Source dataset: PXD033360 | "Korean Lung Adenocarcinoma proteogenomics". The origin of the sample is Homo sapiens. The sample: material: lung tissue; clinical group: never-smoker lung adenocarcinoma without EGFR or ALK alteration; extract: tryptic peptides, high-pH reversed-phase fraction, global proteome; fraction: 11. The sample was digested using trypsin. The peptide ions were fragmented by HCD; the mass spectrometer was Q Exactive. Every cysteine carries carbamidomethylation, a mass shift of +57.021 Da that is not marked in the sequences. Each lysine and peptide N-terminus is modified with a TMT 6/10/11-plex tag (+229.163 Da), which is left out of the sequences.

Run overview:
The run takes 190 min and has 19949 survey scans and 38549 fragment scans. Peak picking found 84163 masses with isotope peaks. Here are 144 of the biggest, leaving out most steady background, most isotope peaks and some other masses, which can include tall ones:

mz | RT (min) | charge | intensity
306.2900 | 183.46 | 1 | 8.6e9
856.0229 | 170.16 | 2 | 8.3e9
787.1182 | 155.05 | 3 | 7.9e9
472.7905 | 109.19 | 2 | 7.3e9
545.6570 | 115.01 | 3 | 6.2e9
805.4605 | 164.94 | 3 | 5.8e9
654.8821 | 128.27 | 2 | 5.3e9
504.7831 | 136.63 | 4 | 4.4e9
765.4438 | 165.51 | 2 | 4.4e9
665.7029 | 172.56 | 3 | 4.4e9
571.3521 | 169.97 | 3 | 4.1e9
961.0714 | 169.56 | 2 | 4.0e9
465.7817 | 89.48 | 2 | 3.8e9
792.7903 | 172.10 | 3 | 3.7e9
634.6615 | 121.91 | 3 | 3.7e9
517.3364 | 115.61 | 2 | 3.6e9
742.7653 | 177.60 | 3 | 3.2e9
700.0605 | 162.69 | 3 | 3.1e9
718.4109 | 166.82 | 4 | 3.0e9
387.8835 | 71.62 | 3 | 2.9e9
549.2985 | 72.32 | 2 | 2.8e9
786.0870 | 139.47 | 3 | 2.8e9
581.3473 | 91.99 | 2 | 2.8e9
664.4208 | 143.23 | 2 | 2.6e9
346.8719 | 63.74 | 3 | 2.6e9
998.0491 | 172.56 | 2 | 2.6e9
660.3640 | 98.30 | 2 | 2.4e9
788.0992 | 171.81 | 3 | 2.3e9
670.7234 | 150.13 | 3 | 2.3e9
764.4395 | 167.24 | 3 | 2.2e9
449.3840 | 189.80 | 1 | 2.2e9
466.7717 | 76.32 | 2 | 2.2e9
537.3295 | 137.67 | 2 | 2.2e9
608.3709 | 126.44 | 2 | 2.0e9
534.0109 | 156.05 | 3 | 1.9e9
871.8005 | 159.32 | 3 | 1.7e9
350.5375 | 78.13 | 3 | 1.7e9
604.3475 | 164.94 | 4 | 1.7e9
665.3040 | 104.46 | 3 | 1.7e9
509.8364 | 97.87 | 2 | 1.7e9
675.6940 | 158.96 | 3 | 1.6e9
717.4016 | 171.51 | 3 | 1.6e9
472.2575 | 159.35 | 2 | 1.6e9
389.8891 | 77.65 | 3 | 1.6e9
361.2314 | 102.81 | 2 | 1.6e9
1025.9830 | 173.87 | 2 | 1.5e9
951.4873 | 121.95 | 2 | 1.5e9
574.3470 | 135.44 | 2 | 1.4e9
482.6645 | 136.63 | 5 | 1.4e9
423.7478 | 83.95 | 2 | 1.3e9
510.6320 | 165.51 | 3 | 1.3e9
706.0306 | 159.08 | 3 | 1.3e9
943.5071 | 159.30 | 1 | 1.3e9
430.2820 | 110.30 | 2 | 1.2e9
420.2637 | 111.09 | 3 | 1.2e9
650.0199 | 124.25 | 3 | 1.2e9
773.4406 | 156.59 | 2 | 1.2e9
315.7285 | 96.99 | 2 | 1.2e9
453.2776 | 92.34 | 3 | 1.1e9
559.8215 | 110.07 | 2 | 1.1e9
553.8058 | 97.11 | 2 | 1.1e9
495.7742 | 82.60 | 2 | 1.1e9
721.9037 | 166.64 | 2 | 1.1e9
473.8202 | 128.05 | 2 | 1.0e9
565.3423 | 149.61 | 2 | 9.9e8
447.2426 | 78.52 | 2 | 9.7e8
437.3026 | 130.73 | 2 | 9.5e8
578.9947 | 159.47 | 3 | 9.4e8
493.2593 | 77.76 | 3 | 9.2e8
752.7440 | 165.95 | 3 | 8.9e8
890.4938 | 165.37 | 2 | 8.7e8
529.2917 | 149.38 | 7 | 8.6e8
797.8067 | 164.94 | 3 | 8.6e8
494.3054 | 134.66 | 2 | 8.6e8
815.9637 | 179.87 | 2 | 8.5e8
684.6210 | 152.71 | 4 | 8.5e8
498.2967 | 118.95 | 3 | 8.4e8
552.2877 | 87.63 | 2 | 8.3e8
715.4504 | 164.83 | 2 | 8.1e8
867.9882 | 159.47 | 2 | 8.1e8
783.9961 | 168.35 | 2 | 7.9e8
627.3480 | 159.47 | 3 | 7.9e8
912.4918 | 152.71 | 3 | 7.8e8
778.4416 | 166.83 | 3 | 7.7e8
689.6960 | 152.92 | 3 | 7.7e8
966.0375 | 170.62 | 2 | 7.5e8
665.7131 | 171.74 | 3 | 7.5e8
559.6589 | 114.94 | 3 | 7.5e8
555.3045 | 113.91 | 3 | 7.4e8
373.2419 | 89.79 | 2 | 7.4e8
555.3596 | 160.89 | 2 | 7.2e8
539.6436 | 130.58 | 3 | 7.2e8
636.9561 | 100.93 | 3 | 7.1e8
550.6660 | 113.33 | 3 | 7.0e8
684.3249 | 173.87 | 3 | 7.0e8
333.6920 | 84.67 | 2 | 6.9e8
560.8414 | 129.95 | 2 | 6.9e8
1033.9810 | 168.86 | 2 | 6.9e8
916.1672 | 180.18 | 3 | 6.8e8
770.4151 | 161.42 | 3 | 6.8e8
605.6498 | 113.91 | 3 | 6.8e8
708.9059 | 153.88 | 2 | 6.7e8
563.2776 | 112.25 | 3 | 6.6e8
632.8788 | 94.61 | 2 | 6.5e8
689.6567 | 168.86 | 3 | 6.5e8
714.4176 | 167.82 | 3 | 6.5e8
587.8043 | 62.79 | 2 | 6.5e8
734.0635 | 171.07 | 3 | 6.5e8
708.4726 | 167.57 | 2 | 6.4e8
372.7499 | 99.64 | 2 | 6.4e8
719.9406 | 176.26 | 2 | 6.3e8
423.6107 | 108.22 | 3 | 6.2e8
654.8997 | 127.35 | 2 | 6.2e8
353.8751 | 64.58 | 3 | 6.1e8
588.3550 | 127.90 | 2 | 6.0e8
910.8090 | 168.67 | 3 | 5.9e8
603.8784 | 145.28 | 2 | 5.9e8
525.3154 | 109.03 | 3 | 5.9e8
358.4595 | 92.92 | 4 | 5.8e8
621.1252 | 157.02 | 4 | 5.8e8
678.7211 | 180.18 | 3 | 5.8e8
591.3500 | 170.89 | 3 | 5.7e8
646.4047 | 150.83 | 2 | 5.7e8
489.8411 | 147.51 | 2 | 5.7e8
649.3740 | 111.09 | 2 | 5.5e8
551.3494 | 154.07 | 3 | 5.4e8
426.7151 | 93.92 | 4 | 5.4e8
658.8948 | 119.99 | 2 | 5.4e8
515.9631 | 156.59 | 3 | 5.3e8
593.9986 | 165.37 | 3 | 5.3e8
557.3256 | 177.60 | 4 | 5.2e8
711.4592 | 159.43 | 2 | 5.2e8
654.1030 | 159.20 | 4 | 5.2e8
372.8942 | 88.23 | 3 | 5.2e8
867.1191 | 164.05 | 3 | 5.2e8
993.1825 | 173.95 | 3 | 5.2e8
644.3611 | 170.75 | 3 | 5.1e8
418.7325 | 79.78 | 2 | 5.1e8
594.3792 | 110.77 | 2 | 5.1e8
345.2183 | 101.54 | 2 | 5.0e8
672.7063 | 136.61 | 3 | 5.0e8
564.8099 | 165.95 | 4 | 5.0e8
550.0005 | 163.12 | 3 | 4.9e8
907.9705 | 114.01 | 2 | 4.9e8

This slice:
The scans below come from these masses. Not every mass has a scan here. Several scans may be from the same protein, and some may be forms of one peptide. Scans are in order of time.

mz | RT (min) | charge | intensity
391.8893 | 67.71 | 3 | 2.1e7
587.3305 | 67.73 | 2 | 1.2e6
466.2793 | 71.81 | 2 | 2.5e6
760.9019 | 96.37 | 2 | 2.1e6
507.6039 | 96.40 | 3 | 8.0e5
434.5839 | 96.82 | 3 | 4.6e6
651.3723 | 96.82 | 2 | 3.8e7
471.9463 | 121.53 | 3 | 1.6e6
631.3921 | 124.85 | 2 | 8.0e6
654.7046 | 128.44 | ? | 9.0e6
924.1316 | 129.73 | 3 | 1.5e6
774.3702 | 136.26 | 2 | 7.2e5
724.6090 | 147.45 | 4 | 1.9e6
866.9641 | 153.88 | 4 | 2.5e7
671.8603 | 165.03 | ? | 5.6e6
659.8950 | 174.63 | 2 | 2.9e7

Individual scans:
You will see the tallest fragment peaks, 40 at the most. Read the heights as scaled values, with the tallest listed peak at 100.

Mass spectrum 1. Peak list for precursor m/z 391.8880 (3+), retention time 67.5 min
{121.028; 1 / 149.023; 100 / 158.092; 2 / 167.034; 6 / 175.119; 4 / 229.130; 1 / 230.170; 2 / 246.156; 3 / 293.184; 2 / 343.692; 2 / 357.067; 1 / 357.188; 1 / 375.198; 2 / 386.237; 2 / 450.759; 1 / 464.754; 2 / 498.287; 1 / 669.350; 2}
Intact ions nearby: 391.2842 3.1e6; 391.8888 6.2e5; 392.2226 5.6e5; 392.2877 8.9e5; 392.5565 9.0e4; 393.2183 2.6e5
Rank 1: RENGLEAR 0.90
Peak assignments: y1+ = 175.119 | y2+ = 246.156 | y3+ = 375.198 | b4++ = 343.692 | b6++ = 464.754 | y1-NH3+ = 158.092 | y2-NH3+ = 229.130 | y3-H2O+ = 357.188 | b2-NH3+ = 498.287 | b4-NH3+ = 669.350 | tag ion = 230.170

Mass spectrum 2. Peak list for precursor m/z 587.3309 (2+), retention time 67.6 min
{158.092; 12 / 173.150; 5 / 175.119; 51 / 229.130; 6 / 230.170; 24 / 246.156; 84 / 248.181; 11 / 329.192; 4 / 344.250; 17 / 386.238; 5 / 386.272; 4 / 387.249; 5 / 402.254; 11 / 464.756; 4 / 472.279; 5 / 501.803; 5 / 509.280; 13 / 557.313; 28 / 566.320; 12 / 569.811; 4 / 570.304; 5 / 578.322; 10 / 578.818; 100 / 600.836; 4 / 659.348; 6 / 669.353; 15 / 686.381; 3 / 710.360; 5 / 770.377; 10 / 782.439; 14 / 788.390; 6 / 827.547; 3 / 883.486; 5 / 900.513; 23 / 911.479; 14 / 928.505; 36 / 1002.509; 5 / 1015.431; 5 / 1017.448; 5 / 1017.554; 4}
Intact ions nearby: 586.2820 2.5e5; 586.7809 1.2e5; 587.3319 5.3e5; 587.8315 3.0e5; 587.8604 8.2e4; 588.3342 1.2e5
The same neutral mass as scan 1, in a different charge state and at about the same time. Shared peaks include scan 1's b6++, y1+ and y2+.
Rank 1: RENGLEAR 0.95
Peak assignments: y1+ = 175.119 | y2+ = 246.156 | y6+ = 659.348 | y7+ = 788.390 | b1+ = 386.272 | b4+ = 686.381 | b6+ = 928.505 | b6++ = 464.756 | y1-NH3+ = 158.092 | y2-NH3+ = 229.130 | y7-H2O+ = 770.377 | b4-NH3+ = 669.353 | b5-NH3+ = 782.439 | b6-NH3+ = 911.479 | a6+ = 900.513 | precursor-H2O++ = 578.322 | precursor-NH3++ = 578.818 | tag ion = 230.170

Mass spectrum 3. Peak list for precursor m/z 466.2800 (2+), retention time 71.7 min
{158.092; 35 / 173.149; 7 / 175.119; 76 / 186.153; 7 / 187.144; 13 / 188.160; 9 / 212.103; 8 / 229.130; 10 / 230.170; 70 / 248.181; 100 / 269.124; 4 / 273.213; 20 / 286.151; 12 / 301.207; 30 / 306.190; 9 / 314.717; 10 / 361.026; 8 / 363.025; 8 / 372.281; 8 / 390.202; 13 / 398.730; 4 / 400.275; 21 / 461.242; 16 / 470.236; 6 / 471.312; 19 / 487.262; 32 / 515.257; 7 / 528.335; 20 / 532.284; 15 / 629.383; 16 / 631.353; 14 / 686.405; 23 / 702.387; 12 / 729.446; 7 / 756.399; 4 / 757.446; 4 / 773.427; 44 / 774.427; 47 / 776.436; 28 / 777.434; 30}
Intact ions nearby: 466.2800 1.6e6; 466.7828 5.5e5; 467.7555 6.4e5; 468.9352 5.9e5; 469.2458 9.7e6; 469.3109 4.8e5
Rank 1: AVAGTGAR 0.99
Peak assignments: y1+ = 175.119 | y5+ = 461.242 | y6+ = 532.284 | y7+ = 631.353 | b1+ = 301.207 | b2+ = 400.275 | b3+ = 471.312 | b4+ = 528.335 | b5+ = 629.383 | b6+ = 686.405 | b7+ = 757.446 | y1-NH3+ = 158.092 | y2-NH3+ = 229.130 | y3-NH3+ = 286.151 | y6-NH3+ = 515.257 | a1+ = 273.213 | a2+ = 372.281 | a7+ = 729.446 | tag ion = 230.170

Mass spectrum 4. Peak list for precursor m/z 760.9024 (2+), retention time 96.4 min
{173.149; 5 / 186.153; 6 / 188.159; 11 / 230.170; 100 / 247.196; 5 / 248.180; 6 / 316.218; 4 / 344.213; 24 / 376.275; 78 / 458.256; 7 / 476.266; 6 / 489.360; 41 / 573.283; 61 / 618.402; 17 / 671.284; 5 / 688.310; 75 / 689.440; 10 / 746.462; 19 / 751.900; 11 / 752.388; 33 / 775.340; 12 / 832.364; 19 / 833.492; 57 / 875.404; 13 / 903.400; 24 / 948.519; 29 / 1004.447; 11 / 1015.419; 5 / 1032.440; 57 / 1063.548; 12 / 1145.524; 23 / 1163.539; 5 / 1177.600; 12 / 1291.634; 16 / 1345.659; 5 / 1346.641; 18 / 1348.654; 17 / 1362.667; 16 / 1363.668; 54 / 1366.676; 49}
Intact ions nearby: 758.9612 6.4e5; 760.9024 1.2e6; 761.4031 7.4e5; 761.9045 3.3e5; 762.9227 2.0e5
Rank 1: NNDDSGAEIK 0.99
Peak assignments: y1+ = 376.275 | y2+ = 489.360 | y3+ = 618.402 | y4+ = 689.440 | y5+ = 746.462 | y6+ = 833.492 | y7+ = 948.519 | y8+ = 1063.548 | b1+ = 344.213 | b2+ = 458.256 | b3+ = 573.283 | b4+ = 688.310 | b5+ = 775.340 | b6+ = 832.364 | b7+ = 903.400 | b8+ = 1032.440 | b9+ = 1145.524 | b4-NH3+ = 671.284 | b8-NH3+ = 1015.419 | a1+ = 316.218 | a7+ = 875.404 | a8+ = 1004.447 | precursor-H2O++ = 751.900 | precursor-NH3++ = 752.388 | tag ion = 230.170

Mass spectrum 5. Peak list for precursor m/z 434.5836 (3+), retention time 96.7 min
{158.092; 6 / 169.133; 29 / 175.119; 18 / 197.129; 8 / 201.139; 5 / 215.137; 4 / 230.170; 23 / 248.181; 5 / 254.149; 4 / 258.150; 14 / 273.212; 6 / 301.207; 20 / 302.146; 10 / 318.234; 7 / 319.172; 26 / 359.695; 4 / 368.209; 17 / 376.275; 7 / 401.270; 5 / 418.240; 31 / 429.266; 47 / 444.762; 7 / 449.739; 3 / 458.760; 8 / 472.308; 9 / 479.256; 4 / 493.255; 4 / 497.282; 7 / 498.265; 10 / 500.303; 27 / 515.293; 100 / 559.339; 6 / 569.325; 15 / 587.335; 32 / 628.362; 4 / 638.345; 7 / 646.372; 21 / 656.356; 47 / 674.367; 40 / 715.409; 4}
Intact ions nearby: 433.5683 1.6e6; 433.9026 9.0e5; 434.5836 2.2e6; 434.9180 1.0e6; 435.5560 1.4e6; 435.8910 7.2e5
Rank 1: AQASSIPVGSR 0.99
Peak assignments: y1+ = 175.119 | y3+ = 319.172 | y4+ = 418.240 | y5+ = 515.293 | y5++ = 258.150 | y7+ = 715.409 | b1+ = 301.207 | b2+ = 429.266 | b3+ = 500.303 | b4+ = 587.335 | b5+ = 674.367 | y1-NH3+ = 158.092 | y3-NH3+ = 302.146 | y5-H2O+ = 497.282 | y5-NH3+ = 498.265 | b4-H2O+ = 569.325 | b5-H2O+ = 656.356 | a1+ = 273.212 | a2+ = 401.270 | a3+ = 472.308 | a4+ = 559.339 | a5+ = 646.372 | int. PV-CO = 169.133 | int. PV = 197.129 | int. PVG = 254.149 | tag ion = 230.170

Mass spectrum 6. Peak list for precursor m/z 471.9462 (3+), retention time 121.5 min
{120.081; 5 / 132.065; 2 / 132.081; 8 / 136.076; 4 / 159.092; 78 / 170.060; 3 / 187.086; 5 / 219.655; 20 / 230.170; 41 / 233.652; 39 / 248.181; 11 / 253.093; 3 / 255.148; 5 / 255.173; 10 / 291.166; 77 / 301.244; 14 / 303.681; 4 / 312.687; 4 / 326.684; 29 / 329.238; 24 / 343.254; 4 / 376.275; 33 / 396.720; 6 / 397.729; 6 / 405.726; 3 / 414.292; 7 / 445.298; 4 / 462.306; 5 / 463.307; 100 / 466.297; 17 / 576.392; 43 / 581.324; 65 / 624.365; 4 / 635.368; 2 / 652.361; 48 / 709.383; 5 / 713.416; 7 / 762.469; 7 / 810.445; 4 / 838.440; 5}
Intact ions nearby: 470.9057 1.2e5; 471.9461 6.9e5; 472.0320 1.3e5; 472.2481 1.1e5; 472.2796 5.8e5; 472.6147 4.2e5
Rank 1: VHDAWLSK 0.99
Peak assignments: y1+ = 376.275 | y2+ = 463.307 | y3+ = 576.392 | y4+ = 762.469 | b1+ = 329.238 | b2+ = 466.297 | b2++ = 233.652 | b3+ = 581.324 | b3++ = 291.166 | b4+ = 652.361 | b4++ = 326.684 | b5+ = 838.440 | y2-H2O+ = 445.298 | a1+ = 301.244 | a4+ = 624.365 | a5+ = 810.445 | int. HD = 253.093 | Imm-W = 159.092 | tag ion = 230.170

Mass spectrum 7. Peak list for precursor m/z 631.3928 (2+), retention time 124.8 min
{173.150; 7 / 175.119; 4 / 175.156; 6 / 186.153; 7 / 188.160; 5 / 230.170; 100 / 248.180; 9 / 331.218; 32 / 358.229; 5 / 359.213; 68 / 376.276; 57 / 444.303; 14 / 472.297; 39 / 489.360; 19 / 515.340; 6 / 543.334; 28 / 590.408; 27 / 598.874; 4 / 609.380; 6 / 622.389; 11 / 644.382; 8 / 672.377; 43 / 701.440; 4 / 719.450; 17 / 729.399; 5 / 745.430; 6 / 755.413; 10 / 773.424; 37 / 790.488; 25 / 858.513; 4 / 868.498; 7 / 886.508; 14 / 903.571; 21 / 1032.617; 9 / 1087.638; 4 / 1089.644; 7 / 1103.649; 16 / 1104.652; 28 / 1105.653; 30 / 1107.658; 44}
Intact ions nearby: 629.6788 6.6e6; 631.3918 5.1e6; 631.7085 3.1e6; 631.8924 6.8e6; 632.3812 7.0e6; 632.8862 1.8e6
Rank 1: ELAETIK 0.99
Peak assignments: y1+ = 376.276 | y2+ = 489.360 | y3+ = 590.408 | y4+ = 719.450 | y5+ = 790.488 | y6+ = 903.571 | b1+ = 359.213 | b2+ = 472.297 | b3+ = 543.334 | b4+ = 672.377 | b5+ = 773.424 | b6+ = 886.508 | y4-H2O+ = 701.440 | b5-H2O+ = 755.413 | b6-H2O+ = 868.498 | a1+ = 331.218 | a2+ = 444.303 | a3+ = 515.340 | a4+ = 644.382 | a5+ = 745.430 | a6+ = 858.513 | precursor-H2O++ = 622.389 | tag ion = 230.170

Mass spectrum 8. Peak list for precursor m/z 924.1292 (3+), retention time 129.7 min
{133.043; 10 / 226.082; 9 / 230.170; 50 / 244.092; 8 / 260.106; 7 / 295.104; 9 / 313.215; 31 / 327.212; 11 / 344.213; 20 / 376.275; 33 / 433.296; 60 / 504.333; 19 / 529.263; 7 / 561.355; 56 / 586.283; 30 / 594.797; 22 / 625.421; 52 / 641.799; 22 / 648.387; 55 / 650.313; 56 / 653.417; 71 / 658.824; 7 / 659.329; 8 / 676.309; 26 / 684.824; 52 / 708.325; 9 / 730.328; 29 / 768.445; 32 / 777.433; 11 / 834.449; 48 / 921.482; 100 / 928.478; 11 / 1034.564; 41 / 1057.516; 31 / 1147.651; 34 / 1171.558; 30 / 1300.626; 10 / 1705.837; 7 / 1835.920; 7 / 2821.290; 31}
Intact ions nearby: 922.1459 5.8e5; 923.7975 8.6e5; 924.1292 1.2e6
Rank 1: NM[+15.9949]LIDCENQCVIISGESGAGK with an M+1 precursor 0.98
Peak assignments: y1+ = 376.275 | y2+ = 433.296 | y3+ = 504.333 | y4+ = 561.355 | y5+ = 648.387 | y6+ = 777.433 | y7+ = 834.449 | y8+ = 921.482 | y9+ = 1034.564 | y10+ = 1147.651 | b1+ = 344.213 | b4-CH4SO+ = 653.417 | b5-CH4SO+ = 768.445 | b6-CH4SO+ = 928.478 | b7-CH4SO+ = 1057.516 | b8-CH4SO+ = 1171.558 | int. EN-H2O = 226.082 | int. EN = 244.092 | int. CV = 260.106 | Imm-C(cam) = 133.043 | tag ion = 230.170

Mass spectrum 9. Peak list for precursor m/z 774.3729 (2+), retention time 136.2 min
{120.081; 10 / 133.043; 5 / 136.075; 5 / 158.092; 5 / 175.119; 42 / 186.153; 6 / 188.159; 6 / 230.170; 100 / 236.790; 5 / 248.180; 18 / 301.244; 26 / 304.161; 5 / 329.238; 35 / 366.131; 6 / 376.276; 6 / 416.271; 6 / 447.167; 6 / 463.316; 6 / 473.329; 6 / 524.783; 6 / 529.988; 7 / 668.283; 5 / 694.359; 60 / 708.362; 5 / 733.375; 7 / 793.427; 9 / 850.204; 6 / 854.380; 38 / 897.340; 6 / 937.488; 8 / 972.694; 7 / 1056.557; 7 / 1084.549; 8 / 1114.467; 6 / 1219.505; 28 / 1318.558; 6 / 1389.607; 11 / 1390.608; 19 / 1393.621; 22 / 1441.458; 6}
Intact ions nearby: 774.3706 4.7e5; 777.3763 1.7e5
Rank 1: VSYDVSGFCER 0.99
Peak assignments: y1+ = 175.119 | y2+ = 304.161 | y5+ = 668.283 | y7+ = 854.380 | y10+ = 1219.505 | b1+ = 329.238 | b2+ = 416.271 | b4+ = 694.359 | b5+ = 793.427 | b7+ = 937.488 | b8+ = 1084.549 | y1-NH3+ = 158.092 | y3-NH3+ = 447.167 | y9-H2O+ = 1114.467 | a1+ = 301.244 | a8+ = 1056.557 | int. SYD = 366.131 | Imm-F = 120.081 | Imm-C(cam) = 133.043 | Imm-Y = 136.075 | tag ion = 230.170

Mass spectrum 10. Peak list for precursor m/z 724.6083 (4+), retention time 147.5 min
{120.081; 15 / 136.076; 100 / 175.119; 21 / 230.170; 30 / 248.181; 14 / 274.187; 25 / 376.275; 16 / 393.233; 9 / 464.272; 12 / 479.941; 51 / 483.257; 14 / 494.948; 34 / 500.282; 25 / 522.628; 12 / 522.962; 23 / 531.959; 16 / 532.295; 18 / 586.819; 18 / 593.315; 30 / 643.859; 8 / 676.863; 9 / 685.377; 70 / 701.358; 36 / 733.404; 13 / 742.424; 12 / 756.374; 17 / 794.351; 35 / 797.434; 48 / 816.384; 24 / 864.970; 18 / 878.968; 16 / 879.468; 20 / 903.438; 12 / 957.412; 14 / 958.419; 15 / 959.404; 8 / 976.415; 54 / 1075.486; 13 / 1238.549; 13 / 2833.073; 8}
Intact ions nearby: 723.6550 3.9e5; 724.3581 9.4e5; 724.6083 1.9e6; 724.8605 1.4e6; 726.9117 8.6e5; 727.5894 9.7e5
Rank 1: YAEYFLRPM[+15.9949]LQYVCDNSPEVR 0.99
Peak assignments: y1+ = 175.119 | y2+ = 274.187 | y4+ = 500.282 | y6+ = 701.358 | y7+ = 816.384 | y8+ = 976.415 | y9+ = 1075.486 | y10+ = 1238.549 | b1+ = 393.233 | b2+ = 464.272 | b3+ = 593.315 | b4+ = 756.374 | b5+ = 903.438 | b7++ = 586.819 | y4-NH3+ = 483.257 | Imm-F = 120.081 | Imm-Y = 136.076 | tag ion = 230.170

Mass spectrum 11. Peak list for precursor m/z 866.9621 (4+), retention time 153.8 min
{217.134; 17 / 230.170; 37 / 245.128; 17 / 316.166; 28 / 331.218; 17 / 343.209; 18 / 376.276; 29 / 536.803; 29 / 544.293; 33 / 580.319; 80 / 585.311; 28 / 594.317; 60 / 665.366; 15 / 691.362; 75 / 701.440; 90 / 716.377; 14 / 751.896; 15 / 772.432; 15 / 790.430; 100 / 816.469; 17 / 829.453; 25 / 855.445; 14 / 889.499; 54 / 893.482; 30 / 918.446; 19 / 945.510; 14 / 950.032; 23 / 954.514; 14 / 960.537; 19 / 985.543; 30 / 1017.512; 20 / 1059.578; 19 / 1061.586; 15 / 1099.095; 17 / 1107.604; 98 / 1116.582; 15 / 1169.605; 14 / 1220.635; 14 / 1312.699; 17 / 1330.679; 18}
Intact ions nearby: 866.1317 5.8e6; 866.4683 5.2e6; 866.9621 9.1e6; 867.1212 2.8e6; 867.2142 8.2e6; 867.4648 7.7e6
Rank 1: QGEFVVAM[+15.9949]GSPFALQNTITSGIVSSAQRPAR 0.90
Peak assignments: y3+ = 343.209 | y13++ = 665.366 | y15++ = 772.432 | y16++ = 829.453 | y17++ = 893.482 | y18++ = 950.032 | y19++ = 985.543 | y21++ = 1107.604 | b3+ = 544.293 | b4+ = 691.362 | b5+ = 790.430 | b6+ = 889.499 | b7+ = 960.537 | y8-NH3+ = 855.445 | y9-NH3+ = 954.514 | y13-NH3+ = 1312.699 | y21-NH3++ = 1099.095 | b11-H2O+ = 1330.679 | int. PF-CO = 217.134 | int. PF = 245.128 | int. PFA = 316.166 | tag ion = 230.170

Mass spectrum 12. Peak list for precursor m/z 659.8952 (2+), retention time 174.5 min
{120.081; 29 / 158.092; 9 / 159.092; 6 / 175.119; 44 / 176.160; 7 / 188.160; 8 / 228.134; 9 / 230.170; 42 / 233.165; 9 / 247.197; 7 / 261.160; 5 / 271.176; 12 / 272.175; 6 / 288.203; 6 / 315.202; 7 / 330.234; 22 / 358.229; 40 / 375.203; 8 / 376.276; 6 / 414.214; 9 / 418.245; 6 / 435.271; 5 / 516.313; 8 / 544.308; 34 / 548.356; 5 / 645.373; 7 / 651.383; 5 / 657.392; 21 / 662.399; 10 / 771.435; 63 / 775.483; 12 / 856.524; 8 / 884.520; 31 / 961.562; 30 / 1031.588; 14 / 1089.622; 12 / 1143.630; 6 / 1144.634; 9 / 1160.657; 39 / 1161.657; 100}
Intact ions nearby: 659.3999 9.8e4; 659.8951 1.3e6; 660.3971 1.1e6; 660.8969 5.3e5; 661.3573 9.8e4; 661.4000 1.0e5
Rank 1: QWINLFLR 0.99
Peak assignments: y1+ = 175.119 | y2+ = 288.203 | y3+ = 435.271 | y4+ = 548.356 | y5+ = 662.399 | y6+ = 775.483 | y7+ = 961.562 | b1+ = 358.229 | b2+ = 544.308 | b3+ = 657.392 | b4+ = 771.435 | b5+ = 884.520 | b6+ = 1031.588 | y1-NH3+ = 158.092 | y2-NH3+ = 271.176 | y3-NH3+ = 418.245 | y5-NH3+ = 645.373 | a1+ = 330.234 | a2+ = 516.313 | a5+ = 856.524 | precursor-NH3++ = 651.383 | int. IN = 228.134 | int. LF-CO = 233.165 | int. LF = 261.160 | int. NLF = 375.203 | int. WIN = 414.214 | Imm-F = 120.081 | Imm-W = 159.092 | tag ion = 230.170

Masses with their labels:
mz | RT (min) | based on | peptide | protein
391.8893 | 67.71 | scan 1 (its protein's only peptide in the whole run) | RENGLEAR | PARP9 (rests on one peptide)
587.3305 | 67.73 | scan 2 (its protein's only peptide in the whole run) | RENGLEAR | PARP9 (rests on one peptide)
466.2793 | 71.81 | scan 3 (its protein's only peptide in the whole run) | AVAGTGAR | ARMCX2 (rests on one peptide)
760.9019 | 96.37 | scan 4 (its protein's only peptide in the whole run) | NNDDSGAEIK | PDE4DIP (or a close relative) (rests on one peptide)
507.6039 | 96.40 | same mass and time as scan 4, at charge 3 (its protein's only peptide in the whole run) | NNDDSGAEIK | PDE4DIP (or a close relative) (rests on one peptide)
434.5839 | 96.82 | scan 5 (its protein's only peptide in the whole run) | AQASSIPVGSR | TBCB (rests on one peptide)
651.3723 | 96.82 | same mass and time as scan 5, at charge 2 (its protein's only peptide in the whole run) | AQASSIPVGSR | TBCB (rests on one peptide)
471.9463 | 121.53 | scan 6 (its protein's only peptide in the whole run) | VHDAWLSK | DOCK11 (rests on one peptide)
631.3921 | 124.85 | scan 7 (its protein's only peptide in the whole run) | ELAETIK | MSH6 (rests on one peptide)
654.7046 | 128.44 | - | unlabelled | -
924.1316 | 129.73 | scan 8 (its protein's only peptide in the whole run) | NM[+15.9949]LIDCENQCVIISGESGAGK with an M+1 precursor | MYO1F (rests on one peptide)
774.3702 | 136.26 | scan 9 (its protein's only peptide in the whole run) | VSYDVSGFCER | MYO1F (rests on one peptide)
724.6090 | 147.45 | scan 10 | YAEYFLRPM[+15.9949]LQYVCDNSPEVR | IPO5
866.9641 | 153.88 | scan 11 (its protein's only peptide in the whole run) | QGEFVVAM[+15.9949]GSPFALQNTITSGIVSSAQRPAR | HTRA2 (rests on one peptide)
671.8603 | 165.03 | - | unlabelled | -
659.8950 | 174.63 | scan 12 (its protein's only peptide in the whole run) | QWINLFLR | CAPN9 (rests on one peptide)

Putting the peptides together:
- Scans 8 and 9: 2 peptides of Unconventional myosin-If (MYO1F, O00160). These scans cover residues 96-116 and 509-519 of its 1098 residues.